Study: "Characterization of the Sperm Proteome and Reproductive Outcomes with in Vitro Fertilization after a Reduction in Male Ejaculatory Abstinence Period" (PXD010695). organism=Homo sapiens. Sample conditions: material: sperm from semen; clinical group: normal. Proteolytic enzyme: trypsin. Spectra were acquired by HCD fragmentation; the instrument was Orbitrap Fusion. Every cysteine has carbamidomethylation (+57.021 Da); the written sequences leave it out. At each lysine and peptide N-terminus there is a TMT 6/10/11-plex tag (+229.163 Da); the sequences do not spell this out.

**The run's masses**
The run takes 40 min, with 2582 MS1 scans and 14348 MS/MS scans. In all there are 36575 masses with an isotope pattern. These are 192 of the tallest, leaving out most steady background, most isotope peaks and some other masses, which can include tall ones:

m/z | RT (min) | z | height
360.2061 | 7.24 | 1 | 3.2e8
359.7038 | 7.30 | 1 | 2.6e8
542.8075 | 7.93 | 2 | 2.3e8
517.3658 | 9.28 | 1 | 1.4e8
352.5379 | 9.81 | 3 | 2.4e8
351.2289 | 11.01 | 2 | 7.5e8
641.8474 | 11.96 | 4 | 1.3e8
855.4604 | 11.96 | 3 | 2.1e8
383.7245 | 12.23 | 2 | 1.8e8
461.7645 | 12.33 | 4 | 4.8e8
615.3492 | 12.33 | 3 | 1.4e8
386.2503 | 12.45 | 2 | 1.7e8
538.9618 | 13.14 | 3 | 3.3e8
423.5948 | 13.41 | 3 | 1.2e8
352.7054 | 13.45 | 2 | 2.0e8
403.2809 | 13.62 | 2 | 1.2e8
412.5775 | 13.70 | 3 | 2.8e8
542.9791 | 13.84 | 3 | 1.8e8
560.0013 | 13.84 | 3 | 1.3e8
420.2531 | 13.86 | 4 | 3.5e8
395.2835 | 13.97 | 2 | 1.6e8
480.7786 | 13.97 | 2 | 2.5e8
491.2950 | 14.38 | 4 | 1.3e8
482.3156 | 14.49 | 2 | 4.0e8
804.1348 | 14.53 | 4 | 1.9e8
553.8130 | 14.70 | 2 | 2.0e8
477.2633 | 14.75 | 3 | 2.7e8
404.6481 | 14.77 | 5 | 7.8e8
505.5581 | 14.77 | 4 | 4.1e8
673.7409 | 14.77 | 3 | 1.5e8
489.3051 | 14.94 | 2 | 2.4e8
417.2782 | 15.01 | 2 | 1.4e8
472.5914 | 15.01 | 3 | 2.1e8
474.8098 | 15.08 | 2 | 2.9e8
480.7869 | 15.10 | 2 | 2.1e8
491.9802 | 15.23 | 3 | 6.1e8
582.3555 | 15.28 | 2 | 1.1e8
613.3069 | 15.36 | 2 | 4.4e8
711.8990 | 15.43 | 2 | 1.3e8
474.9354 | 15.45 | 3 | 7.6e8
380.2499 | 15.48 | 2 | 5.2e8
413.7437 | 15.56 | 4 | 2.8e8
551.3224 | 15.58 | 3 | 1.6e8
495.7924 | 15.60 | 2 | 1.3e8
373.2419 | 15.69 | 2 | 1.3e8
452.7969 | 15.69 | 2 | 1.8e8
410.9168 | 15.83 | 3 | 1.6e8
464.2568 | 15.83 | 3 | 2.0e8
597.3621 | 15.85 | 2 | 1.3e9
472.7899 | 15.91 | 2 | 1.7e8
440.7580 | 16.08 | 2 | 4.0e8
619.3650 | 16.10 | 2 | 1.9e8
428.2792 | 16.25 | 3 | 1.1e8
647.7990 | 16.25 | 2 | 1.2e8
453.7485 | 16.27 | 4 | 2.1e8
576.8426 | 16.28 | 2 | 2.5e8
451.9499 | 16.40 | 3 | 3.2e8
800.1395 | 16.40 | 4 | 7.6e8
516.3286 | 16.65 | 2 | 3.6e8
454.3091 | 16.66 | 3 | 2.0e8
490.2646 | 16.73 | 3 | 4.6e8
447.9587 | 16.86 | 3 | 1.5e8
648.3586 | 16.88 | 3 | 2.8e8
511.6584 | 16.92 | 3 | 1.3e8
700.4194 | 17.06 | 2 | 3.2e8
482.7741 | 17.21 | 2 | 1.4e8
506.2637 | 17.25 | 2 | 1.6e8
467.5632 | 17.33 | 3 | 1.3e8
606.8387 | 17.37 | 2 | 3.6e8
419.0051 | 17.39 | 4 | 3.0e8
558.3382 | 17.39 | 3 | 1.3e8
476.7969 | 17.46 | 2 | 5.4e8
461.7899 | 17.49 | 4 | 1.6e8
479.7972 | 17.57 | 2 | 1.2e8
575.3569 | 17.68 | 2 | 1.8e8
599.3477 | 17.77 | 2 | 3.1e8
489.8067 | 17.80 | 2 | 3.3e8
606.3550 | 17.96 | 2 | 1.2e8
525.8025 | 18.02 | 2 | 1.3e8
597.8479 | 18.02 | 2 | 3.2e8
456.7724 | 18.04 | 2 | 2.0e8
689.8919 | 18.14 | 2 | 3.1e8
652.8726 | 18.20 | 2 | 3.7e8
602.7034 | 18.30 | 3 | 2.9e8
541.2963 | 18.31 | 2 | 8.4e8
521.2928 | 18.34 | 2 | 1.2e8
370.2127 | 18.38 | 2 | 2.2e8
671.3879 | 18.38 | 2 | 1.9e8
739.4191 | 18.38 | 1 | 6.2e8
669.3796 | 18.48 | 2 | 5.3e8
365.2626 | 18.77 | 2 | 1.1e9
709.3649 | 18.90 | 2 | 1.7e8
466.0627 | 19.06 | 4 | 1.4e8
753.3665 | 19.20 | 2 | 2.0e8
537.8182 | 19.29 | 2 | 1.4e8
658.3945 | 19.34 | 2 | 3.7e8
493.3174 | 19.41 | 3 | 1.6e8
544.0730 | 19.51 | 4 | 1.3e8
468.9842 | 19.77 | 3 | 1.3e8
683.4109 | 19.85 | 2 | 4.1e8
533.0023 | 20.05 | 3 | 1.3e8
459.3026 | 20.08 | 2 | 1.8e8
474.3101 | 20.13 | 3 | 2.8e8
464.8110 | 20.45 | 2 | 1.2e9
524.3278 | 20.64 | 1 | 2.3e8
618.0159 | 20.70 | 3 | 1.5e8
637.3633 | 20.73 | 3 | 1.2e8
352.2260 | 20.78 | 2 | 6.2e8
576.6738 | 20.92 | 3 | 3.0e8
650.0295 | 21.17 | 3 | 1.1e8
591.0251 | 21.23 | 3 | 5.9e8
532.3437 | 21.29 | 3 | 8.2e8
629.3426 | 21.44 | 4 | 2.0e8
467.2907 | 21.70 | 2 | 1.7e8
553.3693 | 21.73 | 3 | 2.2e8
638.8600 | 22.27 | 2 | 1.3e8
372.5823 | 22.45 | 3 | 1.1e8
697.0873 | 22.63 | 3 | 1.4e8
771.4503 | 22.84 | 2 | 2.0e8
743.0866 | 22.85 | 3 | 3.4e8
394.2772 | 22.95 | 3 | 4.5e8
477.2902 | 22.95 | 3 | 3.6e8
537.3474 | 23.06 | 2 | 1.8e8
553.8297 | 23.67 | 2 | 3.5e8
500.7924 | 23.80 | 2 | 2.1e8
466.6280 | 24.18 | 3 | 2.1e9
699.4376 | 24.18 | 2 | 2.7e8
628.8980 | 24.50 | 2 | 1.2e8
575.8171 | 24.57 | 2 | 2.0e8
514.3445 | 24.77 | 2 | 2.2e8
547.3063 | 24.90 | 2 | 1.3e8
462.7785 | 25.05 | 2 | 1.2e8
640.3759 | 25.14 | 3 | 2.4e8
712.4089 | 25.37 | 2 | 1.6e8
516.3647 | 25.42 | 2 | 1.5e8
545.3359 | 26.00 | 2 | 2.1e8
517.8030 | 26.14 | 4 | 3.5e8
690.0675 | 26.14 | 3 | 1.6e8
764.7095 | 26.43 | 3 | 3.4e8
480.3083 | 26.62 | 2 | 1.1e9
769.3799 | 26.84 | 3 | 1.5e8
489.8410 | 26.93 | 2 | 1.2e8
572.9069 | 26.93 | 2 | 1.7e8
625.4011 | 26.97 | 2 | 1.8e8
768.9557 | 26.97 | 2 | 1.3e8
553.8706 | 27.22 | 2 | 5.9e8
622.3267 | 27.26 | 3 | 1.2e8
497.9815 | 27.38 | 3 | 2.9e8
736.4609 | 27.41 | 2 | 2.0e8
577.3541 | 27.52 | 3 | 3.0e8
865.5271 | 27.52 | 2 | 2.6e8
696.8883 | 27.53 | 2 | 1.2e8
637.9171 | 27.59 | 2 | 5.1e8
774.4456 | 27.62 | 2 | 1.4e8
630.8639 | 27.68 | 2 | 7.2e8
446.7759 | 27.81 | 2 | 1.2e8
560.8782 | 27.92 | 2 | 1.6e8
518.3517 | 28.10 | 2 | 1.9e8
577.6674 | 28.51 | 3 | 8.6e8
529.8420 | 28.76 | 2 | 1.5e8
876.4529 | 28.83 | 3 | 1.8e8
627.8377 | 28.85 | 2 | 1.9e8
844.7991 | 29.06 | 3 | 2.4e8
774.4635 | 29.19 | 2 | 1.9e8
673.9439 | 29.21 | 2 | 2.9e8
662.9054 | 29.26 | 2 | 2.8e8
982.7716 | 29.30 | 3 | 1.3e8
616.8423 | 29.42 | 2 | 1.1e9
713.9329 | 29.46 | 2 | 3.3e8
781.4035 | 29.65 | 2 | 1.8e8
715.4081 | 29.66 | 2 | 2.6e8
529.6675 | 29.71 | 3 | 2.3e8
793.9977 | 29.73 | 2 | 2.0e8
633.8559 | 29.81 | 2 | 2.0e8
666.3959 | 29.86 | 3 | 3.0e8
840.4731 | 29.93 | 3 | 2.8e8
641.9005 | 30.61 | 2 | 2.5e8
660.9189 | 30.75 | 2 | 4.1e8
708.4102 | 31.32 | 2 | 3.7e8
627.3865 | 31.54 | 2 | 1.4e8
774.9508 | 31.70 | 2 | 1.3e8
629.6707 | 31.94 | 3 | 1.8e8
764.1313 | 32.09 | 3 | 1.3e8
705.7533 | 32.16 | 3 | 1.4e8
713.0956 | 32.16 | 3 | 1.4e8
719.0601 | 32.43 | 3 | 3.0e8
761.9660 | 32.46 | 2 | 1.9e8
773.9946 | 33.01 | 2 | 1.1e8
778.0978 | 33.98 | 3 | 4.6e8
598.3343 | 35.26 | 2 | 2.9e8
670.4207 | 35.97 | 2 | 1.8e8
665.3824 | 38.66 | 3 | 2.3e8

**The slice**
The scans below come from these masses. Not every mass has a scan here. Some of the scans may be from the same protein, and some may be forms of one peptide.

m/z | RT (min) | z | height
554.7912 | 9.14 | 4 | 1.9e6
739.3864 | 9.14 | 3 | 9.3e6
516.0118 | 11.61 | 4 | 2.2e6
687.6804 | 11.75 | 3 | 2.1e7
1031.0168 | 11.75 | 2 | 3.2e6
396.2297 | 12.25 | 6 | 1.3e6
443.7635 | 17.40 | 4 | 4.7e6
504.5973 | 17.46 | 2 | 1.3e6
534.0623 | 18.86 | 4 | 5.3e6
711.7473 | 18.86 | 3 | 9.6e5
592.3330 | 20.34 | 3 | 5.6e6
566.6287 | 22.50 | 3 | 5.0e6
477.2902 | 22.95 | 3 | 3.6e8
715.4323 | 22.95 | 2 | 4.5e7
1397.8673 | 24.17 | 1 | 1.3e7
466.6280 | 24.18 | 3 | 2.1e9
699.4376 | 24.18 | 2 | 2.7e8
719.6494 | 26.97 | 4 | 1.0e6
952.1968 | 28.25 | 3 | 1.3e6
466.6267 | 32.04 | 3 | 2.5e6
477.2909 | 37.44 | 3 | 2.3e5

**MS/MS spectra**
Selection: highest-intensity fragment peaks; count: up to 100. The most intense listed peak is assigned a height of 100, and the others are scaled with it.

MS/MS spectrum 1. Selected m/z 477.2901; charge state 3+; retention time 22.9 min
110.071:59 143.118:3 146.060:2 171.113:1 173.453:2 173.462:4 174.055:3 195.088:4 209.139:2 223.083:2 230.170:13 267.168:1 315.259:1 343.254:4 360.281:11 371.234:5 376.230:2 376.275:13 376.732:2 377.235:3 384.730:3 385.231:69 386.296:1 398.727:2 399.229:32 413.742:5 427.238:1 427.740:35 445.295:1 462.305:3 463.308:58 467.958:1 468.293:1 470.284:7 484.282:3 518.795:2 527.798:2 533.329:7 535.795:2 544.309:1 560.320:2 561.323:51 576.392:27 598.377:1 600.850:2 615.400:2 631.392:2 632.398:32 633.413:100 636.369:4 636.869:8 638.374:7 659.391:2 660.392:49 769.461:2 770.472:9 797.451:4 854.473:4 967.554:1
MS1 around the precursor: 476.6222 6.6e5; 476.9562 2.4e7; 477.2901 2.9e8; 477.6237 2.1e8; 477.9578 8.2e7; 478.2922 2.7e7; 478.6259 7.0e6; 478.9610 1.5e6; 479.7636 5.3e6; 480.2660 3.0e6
Best hit: LW[Dioxidation]VHGLSK
Probability correct: 0.90
Other candidates: -
From: Semenogelin-1 (SEMG1, P04279) (or a close relative)
Ion assignments:
imm H	110.071
int GL-CO	143.118
int GL	171.113
int HG	195.088
intact tag	230.170
a1	315.259
b1	343.254
y1	376.275
y5-H2O++	376.732
b4++	399.229
b5++	427.740
y2-H2O	445.295
y2	463.308
b6++	484.282
b7-H2O++	518.795
b7++	527.798
a2	533.329
y7-NH3++	535.795
y7++	544.309
b2	561.323
y3	576.392
y4-H2O	615.400
a3	632.398
y4	633.413
b3	660.392
a4	769.461
y5	770.472
b4	797.451
b5	854.473
b6	967.554

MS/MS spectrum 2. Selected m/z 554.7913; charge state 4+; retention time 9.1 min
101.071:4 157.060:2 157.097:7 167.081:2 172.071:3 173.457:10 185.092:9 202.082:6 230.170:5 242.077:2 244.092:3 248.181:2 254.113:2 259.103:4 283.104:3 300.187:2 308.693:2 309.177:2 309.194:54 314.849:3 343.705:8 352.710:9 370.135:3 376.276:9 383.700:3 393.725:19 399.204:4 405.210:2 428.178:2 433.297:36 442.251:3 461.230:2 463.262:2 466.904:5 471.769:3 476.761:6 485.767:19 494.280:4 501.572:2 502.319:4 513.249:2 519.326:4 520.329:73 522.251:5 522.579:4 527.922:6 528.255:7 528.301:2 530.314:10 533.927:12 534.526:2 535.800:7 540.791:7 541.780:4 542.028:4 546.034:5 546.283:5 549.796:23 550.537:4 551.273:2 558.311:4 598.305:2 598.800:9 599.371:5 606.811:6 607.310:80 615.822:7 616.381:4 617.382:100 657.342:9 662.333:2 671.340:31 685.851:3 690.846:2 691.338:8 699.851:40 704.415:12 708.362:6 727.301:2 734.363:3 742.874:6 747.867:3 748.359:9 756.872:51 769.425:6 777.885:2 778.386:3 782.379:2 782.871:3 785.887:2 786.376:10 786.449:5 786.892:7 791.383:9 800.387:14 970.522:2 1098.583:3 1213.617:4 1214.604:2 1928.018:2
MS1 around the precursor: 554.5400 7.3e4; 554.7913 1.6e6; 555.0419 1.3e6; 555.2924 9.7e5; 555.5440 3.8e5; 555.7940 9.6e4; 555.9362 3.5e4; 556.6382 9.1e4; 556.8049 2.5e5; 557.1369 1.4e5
Best hit: RGTQNPSQDQGNSPSGK
Probability correct: 0.99
Other candidates: -
From: Semenogelin-1 (SEMG1, P04279)
Ion assignments:
imm Q	101.071
int PS-CO	157.097
int PS-H2O	167.081
int GN	172.071
int PS	185.092
int NS	202.082
intact tag	230.170
int QD	244.092
int GNS	259.103
y4-H2O++	300.187
y4++	309.194
y5-H2O++	343.705
y5++	352.710
y1	376.276
b5++	393.725
int PSQD	428.178
y2	433.297
b6++	442.251
b7-H2O++	476.761
b7++	485.767
y3-H2O	502.319
y3	520.329
b8-H2O++	540.791
b8++	549.796
prec-NH3++++	550.537
y9-NH3++	551.273
b9-H2O++	598.305
b9-NH3++	598.800
y4-H2O	599.371
b9++	607.310
y4	617.382
b10-H2O++	662.333
b10++	671.340
b11-H2O++	690.846
b11-NH3++	691.338
b11++	699.851
y5	704.415
b12-H2O++	747.867
b12-NH3++	748.359
b12++	756.872
b5	786.449
b13-H2O++	791.383
b13++	800.387
b7	970.522
b8	1098.583
b9	1213.617

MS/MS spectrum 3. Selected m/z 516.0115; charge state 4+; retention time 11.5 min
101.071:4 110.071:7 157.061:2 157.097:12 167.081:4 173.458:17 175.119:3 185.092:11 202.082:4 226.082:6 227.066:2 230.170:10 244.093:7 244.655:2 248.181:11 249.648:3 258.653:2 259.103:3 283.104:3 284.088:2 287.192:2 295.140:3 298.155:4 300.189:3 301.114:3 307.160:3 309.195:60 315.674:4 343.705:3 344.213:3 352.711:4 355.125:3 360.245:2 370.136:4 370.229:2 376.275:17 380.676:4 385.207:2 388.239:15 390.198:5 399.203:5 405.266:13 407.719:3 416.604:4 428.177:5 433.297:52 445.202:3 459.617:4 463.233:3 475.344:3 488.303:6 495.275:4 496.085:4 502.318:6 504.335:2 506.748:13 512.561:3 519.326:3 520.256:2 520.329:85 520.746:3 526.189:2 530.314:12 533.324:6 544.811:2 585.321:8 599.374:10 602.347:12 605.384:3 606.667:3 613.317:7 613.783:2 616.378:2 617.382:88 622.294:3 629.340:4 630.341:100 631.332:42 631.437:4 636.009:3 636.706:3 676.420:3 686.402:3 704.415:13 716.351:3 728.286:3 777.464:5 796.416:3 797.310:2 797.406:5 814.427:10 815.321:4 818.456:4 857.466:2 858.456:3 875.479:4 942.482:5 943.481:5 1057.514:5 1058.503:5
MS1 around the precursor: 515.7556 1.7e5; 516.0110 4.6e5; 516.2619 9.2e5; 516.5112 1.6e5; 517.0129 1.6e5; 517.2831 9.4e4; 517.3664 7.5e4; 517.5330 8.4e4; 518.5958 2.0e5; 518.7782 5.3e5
Compared with scan 2, the neutral mass is about 155.12 Da lighter. Recurring here: that scan's y1, y2, y3, y4, y4++, y5 and y5++.
Best hit: GTQNPSQDQ[Deamidated]GNSPSGK
Probability correct: 0.75
Other candidates: GTQNPSQ[Deamidated]DQGNSPSGK, 0.20
Positional isomers that this scan does not fully resolve.
From: Semenogelin-1 (SEMG1, P04279) (or a close relative)
Ion assignments, assuming the first:
imm Q	101.071
int PS-CO	157.097
int PS-H2O	167.081
int PS	185.092
int NS	202.082
intact tag	230.170
int QD	244.093
int GNS	259.103
b1	287.192
y4-H2O++	300.189
int Q[Deamidated]GN	301.114
y4++	309.195
y5-H2O++	343.705
y5++	352.711
a2	360.245
b2-H2O	370.229
y1	376.275
b2	388.239
int PSQD	428.177
y2	433.297
a3	488.303
y3-H2O	502.318
y3	520.329
y4-H2O	599.374
a4	602.347
b4-NH3	613.317
y4	617.382
b4	630.341
y5-H2O	686.402
y5	704.415
y12++	716.351
b6-H2O	796.416
b6-NH3	797.406
b6	814.427
y6	818.456
y7-H2O	857.466
y7-NH3	858.456
y7	875.479
b7	942.482
b7 isotope	943.481
b8	1057.514

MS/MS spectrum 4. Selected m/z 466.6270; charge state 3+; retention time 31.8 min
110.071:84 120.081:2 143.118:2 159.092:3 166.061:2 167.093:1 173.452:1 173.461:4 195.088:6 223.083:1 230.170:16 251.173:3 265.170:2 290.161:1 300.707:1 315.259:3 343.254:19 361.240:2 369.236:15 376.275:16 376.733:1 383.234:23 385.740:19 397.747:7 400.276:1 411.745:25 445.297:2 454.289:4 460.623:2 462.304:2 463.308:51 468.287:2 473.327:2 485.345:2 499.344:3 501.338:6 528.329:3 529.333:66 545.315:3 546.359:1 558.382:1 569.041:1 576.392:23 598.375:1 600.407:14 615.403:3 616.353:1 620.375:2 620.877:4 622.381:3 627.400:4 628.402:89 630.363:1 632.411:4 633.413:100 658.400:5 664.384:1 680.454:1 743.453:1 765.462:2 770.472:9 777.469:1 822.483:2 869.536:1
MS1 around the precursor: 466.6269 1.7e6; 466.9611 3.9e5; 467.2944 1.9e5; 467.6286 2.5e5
Compared with scan 1, this peptide measures about 31.99 Da lighter. Shared peaks include scan 1's b1, y1, y2, y3, y4 and y5. Moved by the same mass, divided by the ion's charge: that scan's b2 to 529.333, b3 to 628.402, b4 to 765.462, b4++ to 383.234, b5 to 822.483.
Best hit: LWVHGLSK
Probability correct: 0.99
Other candidates: -
From: Semenogelin-1 (SEMG1, P04279) (or a close relative)
Ion assignments:
imm H	110.071
imm W	159.092
int HG-CO	167.093
int HG	195.088
intact tag	230.170
a1	315.259
b1	343.254
y1	376.275
y5-H2O++	376.733
b4++	383.234
y5++	385.740
b5++	411.745
y2-H2O	445.297
prec-H2O+++	460.623
y2	463.308
b6++	468.287
a2	501.338
b2	529.333
y3-H2O	558.382
y3	576.392
a3	600.407
y4-H2O	615.403
b3	628.402
y4	633.413
b4	765.462
y5	770.472
b5	822.483
y6	869.536

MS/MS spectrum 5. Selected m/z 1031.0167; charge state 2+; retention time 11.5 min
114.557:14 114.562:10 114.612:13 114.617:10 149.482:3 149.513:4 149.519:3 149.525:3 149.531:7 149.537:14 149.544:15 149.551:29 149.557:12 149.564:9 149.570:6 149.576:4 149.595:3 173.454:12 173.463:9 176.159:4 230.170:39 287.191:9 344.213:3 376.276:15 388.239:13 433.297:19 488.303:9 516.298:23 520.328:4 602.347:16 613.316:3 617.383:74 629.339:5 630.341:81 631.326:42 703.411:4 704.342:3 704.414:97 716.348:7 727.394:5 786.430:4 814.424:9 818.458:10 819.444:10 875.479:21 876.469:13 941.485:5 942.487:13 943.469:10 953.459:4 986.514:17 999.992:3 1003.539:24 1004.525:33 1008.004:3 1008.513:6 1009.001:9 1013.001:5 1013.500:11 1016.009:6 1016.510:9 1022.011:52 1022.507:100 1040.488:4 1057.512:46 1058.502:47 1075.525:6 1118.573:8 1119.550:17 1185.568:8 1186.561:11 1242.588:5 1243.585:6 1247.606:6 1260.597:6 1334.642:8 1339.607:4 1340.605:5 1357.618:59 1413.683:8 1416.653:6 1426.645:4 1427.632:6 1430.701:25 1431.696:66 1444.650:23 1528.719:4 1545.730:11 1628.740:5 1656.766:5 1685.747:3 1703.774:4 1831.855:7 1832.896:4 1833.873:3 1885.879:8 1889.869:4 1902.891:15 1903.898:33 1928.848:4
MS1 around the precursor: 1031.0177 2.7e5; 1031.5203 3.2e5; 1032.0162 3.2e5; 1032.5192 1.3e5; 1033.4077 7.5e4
Relative to scan 2, this peptide measures about 155.12 Da lighter. Shared peaks include scan 2's y1, y2, y3, y4 and y5.
Best hit: GTQNPSQDQGN[Deamidated]SPSGK
Probability correct: 0.90
Other candidates: GTQNPSQDQ[Deamidated]GNSPSGK, 0.05
Positional isomers that this scan does not fully resolve.
From: Semenogelin-1 (SEMG1, P04279) (or a close relative)
Ion assignments, assuming the first:
intact tag	230.170
b1	287.191
y1	376.276
b2	388.239
y2	433.297
a3	488.303
b3	516.298
y3	520.328
a4	602.347
b4-NH3	613.316
y4	617.383
b4	630.341
y5	704.414
y12++	716.348
b5	727.394
a6	786.430
b6	814.424
y6	819.444
y7	876.469
b7	942.487
y8-H2O	986.514
y8	1004.525
prec-H2O++	1022.011
prec-NH3++	1022.507
b8-NH3	1040.488
b8	1057.512
y9	1119.550
b9	1185.568
b9 isotope	1186.561
b10	1242.588
b10 isotope	1243.585
y10	1247.606
y11	1334.642
b11-H2O	1339.607
b11-NH3	1340.605
b11	1357.618
y12-H2O	1413.683
a12	1416.653
b12-H2O	1426.645
b12-NH3	1427.632
y12	1431.696
b12	1444.650
y13-NH3	1528.719
y13	1545.730
b14	1628.740
y14-NH3	1656.766
b15	1685.747

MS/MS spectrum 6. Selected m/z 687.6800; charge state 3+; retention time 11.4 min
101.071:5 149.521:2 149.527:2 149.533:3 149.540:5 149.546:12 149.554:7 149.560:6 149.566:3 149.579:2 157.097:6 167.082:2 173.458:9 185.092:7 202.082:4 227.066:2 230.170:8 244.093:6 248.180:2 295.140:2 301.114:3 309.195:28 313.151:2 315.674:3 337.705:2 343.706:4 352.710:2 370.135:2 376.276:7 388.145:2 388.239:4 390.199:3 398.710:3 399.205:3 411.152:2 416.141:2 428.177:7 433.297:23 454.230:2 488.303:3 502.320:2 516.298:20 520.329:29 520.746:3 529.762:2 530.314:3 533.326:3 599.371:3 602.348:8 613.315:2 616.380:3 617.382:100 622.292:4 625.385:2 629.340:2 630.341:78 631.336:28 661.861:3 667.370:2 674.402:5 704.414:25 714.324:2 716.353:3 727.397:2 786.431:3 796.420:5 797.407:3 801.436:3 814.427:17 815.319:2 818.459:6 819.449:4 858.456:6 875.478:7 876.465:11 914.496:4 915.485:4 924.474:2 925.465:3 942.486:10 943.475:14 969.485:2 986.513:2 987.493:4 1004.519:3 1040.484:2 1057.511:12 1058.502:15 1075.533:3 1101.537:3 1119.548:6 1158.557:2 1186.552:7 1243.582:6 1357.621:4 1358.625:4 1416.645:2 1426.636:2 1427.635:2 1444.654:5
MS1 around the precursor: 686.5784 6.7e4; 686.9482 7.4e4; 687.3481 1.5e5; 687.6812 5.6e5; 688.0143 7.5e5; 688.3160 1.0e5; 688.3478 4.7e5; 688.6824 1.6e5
Same neutral mass as scan 5, in a different charge state and at about the same time. A modification may sit on another residue here, which would move the fragments between the two sites. Recurring here: scan 5's y1, y2, y3, y4, y5, y8, y9 and y12++.
Best hit: GTQNPSQDQ[Deamidated]GNSPSGK
Probability correct: 0.95
Other candidates: -
From: Semenogelin-1 (SEMG1, P04279) (or a close relative)
Ion assignments:
imm Q	101.071
int PS-CO	157.097
int PS-H2O	167.082
int PS	185.092
int NS	202.082
intact tag	230.170
int QD	244.093
int PSQ-H2O	295.140
int Q[Deamidated]GN	301.114
y4++	309.195
int PSQ	313.151
y5-H2O++	343.706
y5++	352.710
y1	376.276
int Q[Deamidated]GNS	388.145
b2	388.239
int DQ[Deamidated]GN	416.141
int PSQD	428.177
y2	433.297
a3	488.303
y3-H2O	502.320
b3	516.298
y3	520.329
y4-H2O	599.371
a4	602.348
b4-NH3	613.315
y4	617.382
b4	630.341
y5	704.414
y12++	716.353
b5	727.397
a6	786.431
b6-H2O	796.420
b6-NH3	797.407
y6-NH3	801.436
b6	814.427
y6	818.459
y7-NH3	858.456
y7	875.478
a7	914.496
b7-H2O	924.474
b7-NH3	925.465
b7	942.486
y8-H2O	986.513
y8-NH3	987.493
y8	1004.519
b8-NH3	1040.484
b8	1057.511
y9-H2O	1101.537
y9	1119.548
a9	1158.557
b9	1186.552
b10	1243.582
b11	1357.621
b11 isotope	1358.625
b12-H2O	1426.636
b12-NH3	1427.635
b12	1444.654

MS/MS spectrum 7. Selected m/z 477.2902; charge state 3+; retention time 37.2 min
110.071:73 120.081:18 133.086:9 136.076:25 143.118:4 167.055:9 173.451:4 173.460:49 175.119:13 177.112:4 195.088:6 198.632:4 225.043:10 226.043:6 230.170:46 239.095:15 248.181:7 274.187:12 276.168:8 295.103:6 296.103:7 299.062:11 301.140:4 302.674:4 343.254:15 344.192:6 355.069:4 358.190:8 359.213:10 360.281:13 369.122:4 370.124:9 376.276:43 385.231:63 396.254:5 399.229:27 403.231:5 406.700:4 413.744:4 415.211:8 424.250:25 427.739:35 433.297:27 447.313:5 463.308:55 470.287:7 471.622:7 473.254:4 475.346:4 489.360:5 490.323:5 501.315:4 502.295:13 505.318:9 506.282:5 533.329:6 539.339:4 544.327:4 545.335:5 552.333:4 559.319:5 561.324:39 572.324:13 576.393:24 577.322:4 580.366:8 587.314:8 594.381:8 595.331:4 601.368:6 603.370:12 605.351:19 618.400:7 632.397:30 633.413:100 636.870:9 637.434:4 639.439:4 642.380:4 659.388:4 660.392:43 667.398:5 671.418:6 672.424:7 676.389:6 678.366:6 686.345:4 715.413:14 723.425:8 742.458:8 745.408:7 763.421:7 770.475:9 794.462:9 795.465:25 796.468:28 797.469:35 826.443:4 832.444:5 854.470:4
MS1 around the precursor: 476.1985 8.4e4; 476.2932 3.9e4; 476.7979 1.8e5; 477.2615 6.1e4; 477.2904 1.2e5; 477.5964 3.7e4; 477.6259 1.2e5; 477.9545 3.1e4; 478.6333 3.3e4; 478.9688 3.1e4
Same precursor as scan 1, but 14 min later. Shared peaks include that scan's b4++, b5, b5++, y1, y2, y3, y4 and y5.
Best hit: LW[Dioxidation]VHGLSK
Probability correct: 0.90
Other candidates: -
From: Semenogelin-1 (SEMG1, P04279) (or a close relative)
Ion assignments:
imm H	110.071
intact tag	230.170
b1	343.254
y1	376.276
b4++	399.229
b5++	427.739
y2	463.308
a2	533.329
b2	561.324
y3	576.393
a3	632.397
y4	633.413
b3-H2O	642.380
b3	660.392
y5	770.475
b5	854.470

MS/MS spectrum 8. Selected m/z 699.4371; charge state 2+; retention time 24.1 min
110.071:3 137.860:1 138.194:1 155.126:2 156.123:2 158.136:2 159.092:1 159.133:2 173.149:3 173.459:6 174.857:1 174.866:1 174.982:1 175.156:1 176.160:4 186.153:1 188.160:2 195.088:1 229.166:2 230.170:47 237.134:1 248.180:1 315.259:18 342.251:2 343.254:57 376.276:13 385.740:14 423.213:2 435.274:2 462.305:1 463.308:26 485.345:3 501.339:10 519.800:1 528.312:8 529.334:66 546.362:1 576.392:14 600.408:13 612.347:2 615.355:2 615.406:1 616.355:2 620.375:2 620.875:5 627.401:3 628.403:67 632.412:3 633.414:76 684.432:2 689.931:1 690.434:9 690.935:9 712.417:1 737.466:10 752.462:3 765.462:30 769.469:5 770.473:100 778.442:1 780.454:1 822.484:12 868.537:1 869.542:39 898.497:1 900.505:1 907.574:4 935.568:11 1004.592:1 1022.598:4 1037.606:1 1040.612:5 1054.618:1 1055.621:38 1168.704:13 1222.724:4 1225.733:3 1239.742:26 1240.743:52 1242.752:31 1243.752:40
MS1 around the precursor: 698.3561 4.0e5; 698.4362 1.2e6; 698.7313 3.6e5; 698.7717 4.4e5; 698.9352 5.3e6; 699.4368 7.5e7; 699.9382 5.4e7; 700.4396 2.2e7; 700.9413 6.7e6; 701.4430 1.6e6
The same neutral mass as scan 4, in a different charge state, but 8 min earlier. Shared peaks include scan 4's b5, y1, y2, y3, y4, y5, y5++ and y6.
Best hit: LWVHGLSK
Probability correct: 0.99
Other candidates: -
From: Semenogelin-1 (SEMG1, P04279) (or a close relative)
Ion assignments:
imm H	110.071
imm W	159.092
int HG	195.088
intact tag	230.170
int VH	237.134
a1	315.259
b1	343.254
y1	376.276
y5++	385.740
int WVH	423.213
y6++	435.274
y2	463.308
a2	501.339
y7-NH3++	519.800
y7++	528.312
b2	529.334
y3	576.392
a3	600.408
y4-H2O	615.406
b3	628.403
y4	633.414
prec-H2O++	690.434
prec-H2O++ isotope	690.935
a4	737.466
y5-H2O	752.462
b4	765.462
y5	770.473
b5	822.484
y6	869.542
a6	907.574
b6	935.568
b7-H2O	1004.592
b7	1022.598
y7-H2O	1037.606
y7	1055.621

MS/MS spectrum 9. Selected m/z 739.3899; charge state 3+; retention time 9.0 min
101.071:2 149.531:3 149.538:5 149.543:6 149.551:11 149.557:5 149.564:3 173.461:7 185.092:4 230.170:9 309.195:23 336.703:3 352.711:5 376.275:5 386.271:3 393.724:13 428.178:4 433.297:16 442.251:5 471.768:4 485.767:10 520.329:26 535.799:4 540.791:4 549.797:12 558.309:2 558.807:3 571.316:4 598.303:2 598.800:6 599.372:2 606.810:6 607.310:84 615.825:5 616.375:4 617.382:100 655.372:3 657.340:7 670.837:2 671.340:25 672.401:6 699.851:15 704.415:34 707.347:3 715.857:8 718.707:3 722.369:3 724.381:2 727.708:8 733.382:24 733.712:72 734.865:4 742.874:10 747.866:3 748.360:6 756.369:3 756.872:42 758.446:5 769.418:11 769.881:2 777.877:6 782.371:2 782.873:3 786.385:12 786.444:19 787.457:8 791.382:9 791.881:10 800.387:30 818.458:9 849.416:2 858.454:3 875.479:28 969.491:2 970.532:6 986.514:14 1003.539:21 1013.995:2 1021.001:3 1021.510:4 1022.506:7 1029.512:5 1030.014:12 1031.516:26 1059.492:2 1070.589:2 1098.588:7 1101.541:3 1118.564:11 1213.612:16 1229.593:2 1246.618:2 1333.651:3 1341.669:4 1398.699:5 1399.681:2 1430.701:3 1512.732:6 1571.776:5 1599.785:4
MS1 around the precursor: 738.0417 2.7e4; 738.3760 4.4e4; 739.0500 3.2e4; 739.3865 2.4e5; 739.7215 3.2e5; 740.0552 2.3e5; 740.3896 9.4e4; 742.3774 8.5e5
The same neutral mass as scan 2, at another charge and at about the same time. Recurring here: that scan's b13++, y1, y2, y3, y4, y4++, y5 and y5++.
Best hit: RGTQNPSQDQGNSPSGK
Probability correct: 0.90
Other candidates: -
From: Semenogelin-1 (SEMG1, P04279)
Ion assignments:
imm Q	101.071
int PS	185.092
intact tag	230.170
y4++	309.195
b4++	336.703
y5++	352.711
y1	376.275
b1	386.271
b5++	393.724
int PSQD	428.178
y2	433.297
b6++	442.251
b7++	485.767
y3	520.329
b8-H2O++	540.791
b8++	549.797
b9-H2O++	598.303
b9-NH3++	598.800
y4-H2O	599.372
b9++	607.310
y4	617.382
b4-NH3	655.372
b10++	671.340
b4	672.401
b11++	699.851
y5	704.415
y12-NH3++	707.347
y12++	715.857
prec-H2O+++	733.382
prec-NH3+++	733.712
b12-H2O++	747.866
b12-NH3++	748.360
b12++	756.872
a5	758.446
b5-NH3	769.418
b5	786.444
b13-H2O++	791.382
b13-NH3++	791.881
b13++	800.387
y6	818.458
y7-NH3	858.454
y7	875.479
b7	970.532
y8-NH3	986.514
y8	1003.539
a8	1070.589
b8	1098.588
y9-NH3	1101.541
y9	1118.564
b9	1213.612
y10-NH3	1229.593
y10	1246.618
y11	1333.651
b10	1341.669
b11	1398.699
y12	1430.701
b12	1512.732

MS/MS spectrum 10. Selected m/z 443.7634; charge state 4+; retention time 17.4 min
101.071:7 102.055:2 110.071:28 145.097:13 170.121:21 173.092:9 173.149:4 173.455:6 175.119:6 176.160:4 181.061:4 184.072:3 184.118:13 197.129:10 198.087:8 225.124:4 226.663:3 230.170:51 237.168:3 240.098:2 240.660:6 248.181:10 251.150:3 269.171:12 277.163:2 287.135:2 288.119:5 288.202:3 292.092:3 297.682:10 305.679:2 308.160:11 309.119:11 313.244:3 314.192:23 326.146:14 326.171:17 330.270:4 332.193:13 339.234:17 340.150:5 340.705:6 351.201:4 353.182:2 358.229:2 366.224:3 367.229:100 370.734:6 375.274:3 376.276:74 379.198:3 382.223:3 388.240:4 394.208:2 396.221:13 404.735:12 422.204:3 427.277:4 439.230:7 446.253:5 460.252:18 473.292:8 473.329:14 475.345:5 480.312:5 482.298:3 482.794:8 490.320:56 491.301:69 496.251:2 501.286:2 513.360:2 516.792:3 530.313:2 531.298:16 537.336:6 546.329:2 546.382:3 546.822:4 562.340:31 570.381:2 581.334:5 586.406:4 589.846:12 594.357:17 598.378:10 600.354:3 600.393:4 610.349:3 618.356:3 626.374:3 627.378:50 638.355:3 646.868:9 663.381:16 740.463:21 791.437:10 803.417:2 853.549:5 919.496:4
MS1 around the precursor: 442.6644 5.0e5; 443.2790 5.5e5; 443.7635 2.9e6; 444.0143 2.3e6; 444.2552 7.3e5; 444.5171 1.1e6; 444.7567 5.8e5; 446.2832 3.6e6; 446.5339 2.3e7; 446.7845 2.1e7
Best hit: HLGGS[Dehydrated]QQLLHNK
Probability correct: 0.90
Other candidates: -
From: Semenogelin-1 (SEMG1, P04279)
Ion assignments:
imm Q	101.071
imm H	110.071
int GGS[Dehydrated]	184.072
b1++	184.118
int S[Dehydrated]Q	198.087
intact tag	230.170
b2++	240.660
int LH	251.150
b3++	269.171
b4++	297.682
y3-NH3++	305.679
y3++	314.192
int S[Dehydrated]QQ	326.146
b5++	332.193
a1	339.234
b1	367.229
y4++	370.734
y1	376.276
b6++	396.221
y5++	427.277
int S[Dehydrated]QQL	439.230
b7++	460.252
y2-NH3	473.292
b2	480.312
y6-NH3++	482.794
y2	490.320
y6++	491.301
b8++	516.792
b3	537.336
y7-NH3++	546.822
y8-NH3++	581.334
y8++	589.846
b4	594.357
y3-NH3	610.349
y9++	618.356
y3	627.378
y10-NH3++	638.355
y10++	646.868
b5	663.381
y4	740.463
b6	791.437
y5	853.549
b7	919.496

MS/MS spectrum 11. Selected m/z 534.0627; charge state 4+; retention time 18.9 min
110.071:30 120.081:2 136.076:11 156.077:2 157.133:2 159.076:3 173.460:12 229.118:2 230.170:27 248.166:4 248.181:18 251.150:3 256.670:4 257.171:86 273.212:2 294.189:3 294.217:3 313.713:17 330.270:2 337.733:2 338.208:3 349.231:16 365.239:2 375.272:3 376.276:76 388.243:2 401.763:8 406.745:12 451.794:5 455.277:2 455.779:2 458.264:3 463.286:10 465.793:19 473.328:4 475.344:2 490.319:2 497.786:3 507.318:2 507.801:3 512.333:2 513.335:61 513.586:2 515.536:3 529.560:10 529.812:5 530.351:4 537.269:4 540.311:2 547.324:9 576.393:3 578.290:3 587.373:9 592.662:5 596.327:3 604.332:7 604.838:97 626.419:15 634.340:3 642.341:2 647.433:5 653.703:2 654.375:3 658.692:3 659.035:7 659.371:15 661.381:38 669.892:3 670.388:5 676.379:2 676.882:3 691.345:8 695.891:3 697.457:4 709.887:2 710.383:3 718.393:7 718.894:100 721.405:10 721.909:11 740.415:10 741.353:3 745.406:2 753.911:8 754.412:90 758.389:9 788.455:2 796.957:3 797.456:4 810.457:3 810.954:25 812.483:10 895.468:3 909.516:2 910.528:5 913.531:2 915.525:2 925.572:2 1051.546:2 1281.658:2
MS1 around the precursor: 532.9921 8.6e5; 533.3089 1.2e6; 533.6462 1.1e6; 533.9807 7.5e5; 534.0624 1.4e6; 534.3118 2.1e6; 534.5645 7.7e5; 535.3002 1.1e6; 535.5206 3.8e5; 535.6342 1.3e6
Best hit: KSQQYDLN[Deamidated]ALHK
Probability correct: 0.99
Other candidates: -
From: Semenogelin-1 (SEMG1, P04279) (or a close relative)
Ion assignments:
imm H	110.071
imm Y	136.076
int DL	229.118
intact tag	230.170
int LH	251.150
y2++	257.171
b1++	294.217
y3++	313.713
b2++	337.733
y4++	349.231
y1	376.276
b3++	401.763
y5++	406.745
y6++	463.286
b4++	465.793
y2	513.335
prec-H2O++++	529.560
prec-H2O++++ isotope	529.812
b5++	547.324
b6-NH3++	596.327
b6++	604.838
y3	626.419
b7++	661.381
y4	697.457
b8-H2O++	709.887
b8-NH3++	710.383
b8++	718.894
b9-H2O++	745.406
b9++	754.412
b10++	810.954
y5	812.483
y6	925.572

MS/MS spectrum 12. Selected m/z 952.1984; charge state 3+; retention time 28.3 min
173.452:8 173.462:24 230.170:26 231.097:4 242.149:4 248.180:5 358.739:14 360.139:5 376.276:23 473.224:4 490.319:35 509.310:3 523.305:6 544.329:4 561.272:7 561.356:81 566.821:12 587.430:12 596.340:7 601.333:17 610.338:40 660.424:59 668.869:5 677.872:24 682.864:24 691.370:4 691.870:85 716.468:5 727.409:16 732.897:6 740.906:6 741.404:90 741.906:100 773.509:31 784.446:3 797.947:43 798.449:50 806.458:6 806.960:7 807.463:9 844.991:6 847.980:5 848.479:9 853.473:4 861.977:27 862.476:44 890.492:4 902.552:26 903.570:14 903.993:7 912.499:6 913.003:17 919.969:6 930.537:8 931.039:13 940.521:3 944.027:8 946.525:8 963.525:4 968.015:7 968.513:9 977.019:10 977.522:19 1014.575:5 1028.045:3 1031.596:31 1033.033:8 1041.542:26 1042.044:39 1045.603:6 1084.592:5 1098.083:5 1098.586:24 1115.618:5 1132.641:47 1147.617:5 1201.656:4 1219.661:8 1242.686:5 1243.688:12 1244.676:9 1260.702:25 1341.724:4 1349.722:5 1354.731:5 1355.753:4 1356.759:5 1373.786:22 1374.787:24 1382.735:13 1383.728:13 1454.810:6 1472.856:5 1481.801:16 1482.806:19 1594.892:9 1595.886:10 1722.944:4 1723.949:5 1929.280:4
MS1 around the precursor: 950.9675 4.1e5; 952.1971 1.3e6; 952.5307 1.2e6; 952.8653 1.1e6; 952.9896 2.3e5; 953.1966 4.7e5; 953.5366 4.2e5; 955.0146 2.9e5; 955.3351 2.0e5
Best hit: KQ[Deamidated]GGSQSSYVLQTEELVANK
Probability correct: 0.85
Other candidates: KQGGSQ[Deamidated]SSYVLQTEELVANK, 0.15
Positional isomers that this scan does not fully resolve.
From: Semenogelin-1 (SEMG1, P04279)
Ion assignments, assuming the first:
intact tag	230.170
int TE	231.097
int LQ	242.149
b2++	358.739
int TEE	360.139
y1	376.276
int TEEL	473.224
y2	490.319
b6++	523.305
y3-NH3	544.329
y3	561.356
b7++	566.821
b1	587.430
b8-H2O++	601.333
b8++	610.338
y4	660.424
b9-H2O++	682.864
b9++	691.870
b2	716.468
b10-NH3++	732.897
b10++	741.404
b10++ isotope	741.906
y5	773.509
b11++	797.947
b11++ isotope	798.449
b12++	861.977
b12++ isotope	862.476
y6	902.552
b13-NH3++	903.993
b13++	912.499
prec-NH3+++	946.525
b14-H2O++	968.015
b14-NH3++	968.513
b14++	977.019
b14++ isotope	977.522
y7-NH3	1014.575
y7	1031.596
b15-NH3++	1033.033
b15++	1041.542
b15++ isotope	1042.044
b6	1045.603
b16++	1098.083
b7-NH3	1115.618
b7	1132.641
b17++	1147.617
b8-H2O	1201.656
b8	1219.661
y9-H2O	1242.686
y9	1260.702
a9	1354.731
y10-NH3	1356.759
y10	1373.786
y10 isotope	1374.787
b9	1382.735
b9 isotope	1383.728
y11	1472.856
b10	1481.801
b10 isotope	1482.806
b11	1594.892
b11 isotope	1595.886
b12	1722.944
b12 isotope	1723.949

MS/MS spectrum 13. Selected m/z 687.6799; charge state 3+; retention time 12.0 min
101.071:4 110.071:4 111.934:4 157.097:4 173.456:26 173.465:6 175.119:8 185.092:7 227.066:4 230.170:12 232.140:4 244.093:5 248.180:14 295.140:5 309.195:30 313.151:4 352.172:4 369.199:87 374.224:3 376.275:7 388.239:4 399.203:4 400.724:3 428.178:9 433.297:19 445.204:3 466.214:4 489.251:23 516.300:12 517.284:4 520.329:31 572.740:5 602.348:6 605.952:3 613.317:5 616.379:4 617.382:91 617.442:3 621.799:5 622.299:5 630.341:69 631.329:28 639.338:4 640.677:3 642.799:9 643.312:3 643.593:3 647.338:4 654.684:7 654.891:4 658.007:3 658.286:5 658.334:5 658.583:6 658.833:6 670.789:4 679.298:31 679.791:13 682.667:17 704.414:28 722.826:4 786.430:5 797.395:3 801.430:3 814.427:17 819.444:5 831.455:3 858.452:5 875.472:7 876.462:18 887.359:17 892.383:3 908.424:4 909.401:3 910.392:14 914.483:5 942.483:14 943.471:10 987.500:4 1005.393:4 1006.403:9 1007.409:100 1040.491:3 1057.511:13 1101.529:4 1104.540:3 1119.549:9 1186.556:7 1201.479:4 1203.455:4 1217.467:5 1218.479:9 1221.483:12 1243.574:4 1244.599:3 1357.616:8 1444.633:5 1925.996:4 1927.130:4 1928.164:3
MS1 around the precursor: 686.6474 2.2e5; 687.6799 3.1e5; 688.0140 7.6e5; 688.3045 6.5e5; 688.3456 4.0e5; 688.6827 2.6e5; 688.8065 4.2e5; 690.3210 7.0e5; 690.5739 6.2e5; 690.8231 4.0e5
The same precursor as scan 6. A modification may sit on another residue here, which would move the fragments between the two sites. The peaks in common include that scan's b11, y1, y2, y3, y4, y4++, y5 and y9.
Best hit: GTQNPSQDQGN[Deamidated]SPSGK
Probability correct: 0.95
Other candidates: -
From: Semenogelin-1 (SEMG1, P04279) (or a close relative)
Ion assignments:
imm Q	101.071
intact tag	230.170
int PSQ-H2O	295.140
y4++	309.195
int PSQ	313.151
y1	376.275
b2	388.239
int PSQD	428.178
y2	433.297
b3	516.300
y3	520.329
a4	602.348
b4-NH3	613.317
y4	617.382
b4	630.341
y5	704.414
a6	786.430
b6-NH3	797.395
y6-H2O	801.430
b6	814.427
y6	819.444
y7-H2O	858.452
y7	876.462
a7	914.483
b7	942.483
y8-NH3	987.500
b8-NH3	1040.491
b8	1057.511
y9-H2O	1101.529
y9	1119.549
b11	1357.616

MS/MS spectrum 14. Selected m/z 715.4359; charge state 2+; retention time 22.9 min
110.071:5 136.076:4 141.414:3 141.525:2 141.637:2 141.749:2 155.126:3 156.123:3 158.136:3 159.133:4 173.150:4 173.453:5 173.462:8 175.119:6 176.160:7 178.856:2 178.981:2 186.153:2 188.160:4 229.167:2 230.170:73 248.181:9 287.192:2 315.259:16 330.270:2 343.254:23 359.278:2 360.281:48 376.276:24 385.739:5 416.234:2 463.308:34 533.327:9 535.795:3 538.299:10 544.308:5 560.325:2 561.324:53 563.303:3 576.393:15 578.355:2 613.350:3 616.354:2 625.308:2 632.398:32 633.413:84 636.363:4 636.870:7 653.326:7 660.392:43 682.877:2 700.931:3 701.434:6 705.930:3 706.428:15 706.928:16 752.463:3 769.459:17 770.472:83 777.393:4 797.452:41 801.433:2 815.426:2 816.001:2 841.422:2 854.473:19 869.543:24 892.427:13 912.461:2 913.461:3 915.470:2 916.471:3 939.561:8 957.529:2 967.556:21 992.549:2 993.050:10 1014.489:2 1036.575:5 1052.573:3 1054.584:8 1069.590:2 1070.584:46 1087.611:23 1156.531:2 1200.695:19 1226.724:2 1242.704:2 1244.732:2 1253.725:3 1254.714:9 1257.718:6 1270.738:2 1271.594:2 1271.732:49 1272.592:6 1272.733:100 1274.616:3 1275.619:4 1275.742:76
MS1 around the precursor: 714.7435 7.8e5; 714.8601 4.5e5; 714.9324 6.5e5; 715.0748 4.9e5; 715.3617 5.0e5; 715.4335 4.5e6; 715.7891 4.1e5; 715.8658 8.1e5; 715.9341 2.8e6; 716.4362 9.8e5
The same neutral mass as scan 7, at another charge, but 14 min earlier. The peaks in common include that scan's b2, b3, b5, y1, y2, y3, y4 and y5.
Best hit: LW[Dioxidation]VHGLSK
Probability correct: 0.90
Other candidates: -
From: Semenogelin-1 (SEMG1, P04279) (or a close relative)
Ion assignments:
imm H	110.071
intact tag	230.170
a1	315.259
b1	343.254
y1	376.276
y5++	385.739
y2	463.308
a2	533.327
y7-NH3++	535.795
y7++	544.308
b2	561.324
y3	576.393
a3	632.398
y4	633.413
b3	660.392
prec-H2O++	706.428
prec-H2O++ isotope	706.928
y5-H2O	752.463
a4	769.459
y5	770.472
b4	797.452
b5	854.473
y6	869.543
a6	939.561
b6	967.556
b7-H2O	1036.575
b7	1054.584
y7-H2O	1069.590
y7-NH3	1070.584
y7	1087.611

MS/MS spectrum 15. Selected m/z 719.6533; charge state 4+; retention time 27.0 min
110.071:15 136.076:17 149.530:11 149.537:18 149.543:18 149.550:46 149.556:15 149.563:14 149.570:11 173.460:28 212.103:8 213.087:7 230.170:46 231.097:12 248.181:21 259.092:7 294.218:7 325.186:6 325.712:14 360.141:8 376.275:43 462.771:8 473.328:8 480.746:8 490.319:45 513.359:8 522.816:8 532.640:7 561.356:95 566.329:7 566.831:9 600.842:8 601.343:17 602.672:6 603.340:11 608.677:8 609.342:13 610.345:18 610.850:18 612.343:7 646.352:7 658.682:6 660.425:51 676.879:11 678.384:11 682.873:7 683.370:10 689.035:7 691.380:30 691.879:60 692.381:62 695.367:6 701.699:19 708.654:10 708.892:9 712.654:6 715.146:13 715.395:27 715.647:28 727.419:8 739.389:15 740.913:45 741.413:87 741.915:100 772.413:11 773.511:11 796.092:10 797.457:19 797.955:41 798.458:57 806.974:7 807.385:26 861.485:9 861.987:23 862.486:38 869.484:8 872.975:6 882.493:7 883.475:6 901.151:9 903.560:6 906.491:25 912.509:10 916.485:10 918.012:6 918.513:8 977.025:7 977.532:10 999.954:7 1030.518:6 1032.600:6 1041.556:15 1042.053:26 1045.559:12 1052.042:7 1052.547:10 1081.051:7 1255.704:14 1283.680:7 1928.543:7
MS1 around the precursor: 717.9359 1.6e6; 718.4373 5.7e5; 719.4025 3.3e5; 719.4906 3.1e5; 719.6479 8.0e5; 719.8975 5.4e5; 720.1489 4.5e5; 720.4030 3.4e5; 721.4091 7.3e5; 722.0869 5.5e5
Against scan 12, the neutral mass is about 21.01 Da heavier. Shared peaks include that scan's y1, y2, y3, y4 and y5. Moved by the same mass, divided by the ion's charge: scan 12's b15++ to 1052.042.
Best hit: KQGGSQSSYVLQTEELVANK with a sodium ion in place of a proton (+21.982 Da) (unlocalised)
Probability correct: 0.90
Other candidates: -
From: Semenogelin-1 (SEMG1, P04279)
Ion assignments:
imm Y	136.076
intact tag	230.170
b1++	294.218
y1	376.275
y6++	462.771
y2	490.319
b6++	522.816
y3	561.356
b7++	566.329
b7++ isotope	566.831
b8-H2O++	600.842
y4	660.425
b9-NH3++	682.873
b9-NH3++ isotope	683.370
b9++	691.380
prec-H2O++++	715.146
prec-NH3++++	715.395
prec-NH3++++ isotope	715.647
b10++	740.913
y5	773.511
b11++	797.457
b12++	861.485
y13++	872.975
y14++	916.485
b15++	1052.042
y17++	1052.547
y18++	1081.051

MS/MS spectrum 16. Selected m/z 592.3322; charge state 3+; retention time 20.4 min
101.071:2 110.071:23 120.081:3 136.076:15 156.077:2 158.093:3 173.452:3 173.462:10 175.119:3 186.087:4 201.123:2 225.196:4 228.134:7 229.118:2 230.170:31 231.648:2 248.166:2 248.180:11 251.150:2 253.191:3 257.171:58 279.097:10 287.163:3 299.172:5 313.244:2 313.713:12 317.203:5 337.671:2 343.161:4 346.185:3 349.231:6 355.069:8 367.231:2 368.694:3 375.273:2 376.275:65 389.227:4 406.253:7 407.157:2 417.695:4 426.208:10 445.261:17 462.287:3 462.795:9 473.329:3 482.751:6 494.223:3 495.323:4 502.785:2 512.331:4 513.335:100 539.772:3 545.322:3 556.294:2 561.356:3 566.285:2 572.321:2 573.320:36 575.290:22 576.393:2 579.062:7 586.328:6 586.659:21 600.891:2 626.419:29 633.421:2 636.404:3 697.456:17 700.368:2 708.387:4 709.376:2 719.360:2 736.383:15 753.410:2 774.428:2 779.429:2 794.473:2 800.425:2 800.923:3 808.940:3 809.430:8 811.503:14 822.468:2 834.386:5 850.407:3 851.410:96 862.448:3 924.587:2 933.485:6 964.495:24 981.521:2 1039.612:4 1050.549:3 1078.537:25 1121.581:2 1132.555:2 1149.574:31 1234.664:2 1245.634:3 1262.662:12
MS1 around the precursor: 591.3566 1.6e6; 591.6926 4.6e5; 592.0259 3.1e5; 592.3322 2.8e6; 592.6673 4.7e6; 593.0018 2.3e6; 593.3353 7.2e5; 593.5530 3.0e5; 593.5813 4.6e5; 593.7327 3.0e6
Against scan 11, this peptide measures about 358.25 Da lighter. Shared peaks include that scan's y1, y2, y2++, y3, y3++, y4 and y4++.
Best hit: SQQYDLNALHK
Probability correct: 0.99
Other candidates: -
From: Semenogelin-1 (SEMG1, P04279) (or a close relative)
Ion assignments:
imm Q	101.071
imm H	110.071
imm Y	136.076
int NA-CO	158.093
int NA	186.087
int DL-CO	201.123
int LN	228.134
int DL	229.118
intact tag	230.170
int LH	251.150
y2++	257.171
int YD	279.097
int LNA	299.172
y3++	313.713
b1	317.203
int DLN	343.161
y4++	349.231
y1	376.275
y5++	406.253
int QYD	407.157
b2	445.261
y6++	462.795
y2-H2O	495.323
y2	513.335
a3	545.322
b3-NH3	556.294
b3	573.320
prec-H2O+++	586.328
prec-NH3+++	586.659
y3	626.419
y4	697.456
b10++	700.368
a4	708.387
b4-NH3	719.360
b4	736.383
y5-NH3	794.473
y5	811.503
b5-NH3	834.386
b5	851.410
y6	924.587
b6	964.495
y7	1039.612
a7	1050.549
b7	1078.537
a8	1121.581
b8-NH3	1132.555
b8	1149.574
a9	1234.664
b9-NH3	1245.634
b9	1262.662

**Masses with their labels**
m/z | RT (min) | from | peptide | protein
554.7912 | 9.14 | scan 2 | RGTQNPSQDQGNSPSGK | SEMG1
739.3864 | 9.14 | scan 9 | RGTQNPSQDQGNSPSGK | SEMG1
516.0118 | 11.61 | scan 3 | GTQNPSQDQ[Deamidated]GNSPSGK (site uncertain) | SEMG1 (or a close relative)
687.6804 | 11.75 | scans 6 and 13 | GTQNPSQDQ[Deamidated]GNSPSGK | SEMG1 (or a close relative)
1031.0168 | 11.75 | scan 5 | GTQNPSQDQGN[Deamidated]SPSGK (site uncertain) | SEMG1 (or a close relative)
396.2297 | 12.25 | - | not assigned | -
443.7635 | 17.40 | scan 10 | HLGGS[Dehydrated]QQLLHNK | SEMG1
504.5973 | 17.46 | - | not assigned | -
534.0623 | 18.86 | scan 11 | KSQQYDLN[Deamidated]ALHK | SEMG1 (or a close relative)
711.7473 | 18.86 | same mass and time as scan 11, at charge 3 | KSQQYDLN[Deamidated]ALHK | SEMG1 (or a close relative)
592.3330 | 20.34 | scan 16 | SQQYDLNALHK | SEMG1 (or a close relative)
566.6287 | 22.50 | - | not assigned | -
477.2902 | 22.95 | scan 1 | LW[Dioxidation]VHGLSK | SEMG1 (or a close relative)
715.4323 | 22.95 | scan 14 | LW[Dioxidation]VHGLSK | SEMG1 (or a close relative)
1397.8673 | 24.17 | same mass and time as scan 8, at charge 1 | LWVHGLSK | SEMG1 (or a close relative)
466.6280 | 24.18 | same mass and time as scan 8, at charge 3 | LWVHGLSK | SEMG1 (or a close relative)
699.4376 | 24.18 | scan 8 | LWVHGLSK | SEMG1 (or a close relative)
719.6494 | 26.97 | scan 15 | KQGGSQSSYVLQTEELVANK with a sodium ion in place of a proton (+21.982 Da) (unlocalised) | SEMG1
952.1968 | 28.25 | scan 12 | KQ[Deamidated]GGSQSSYVLQTEELVANK (site uncertain) | SEMG1
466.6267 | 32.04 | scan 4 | LWVHGLSK | SEMG1 (or a close relative)
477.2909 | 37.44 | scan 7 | LW[Dioxidation]VHGLSK | SEMG1 (or a close relative)

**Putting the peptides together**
- Scans 1, 2, 3, 4, 5, 6, 7, 8, 9, 10, 11, 12, 13, 14, 15 and 16: 7 peptides of Semenogelin-1 (SEMG1, P04279). These scans cover residues 81-92, 99-110, 137-153, 166-173 and 186-205 of its 462 residues. 4 of the peptides could also come from a close relative.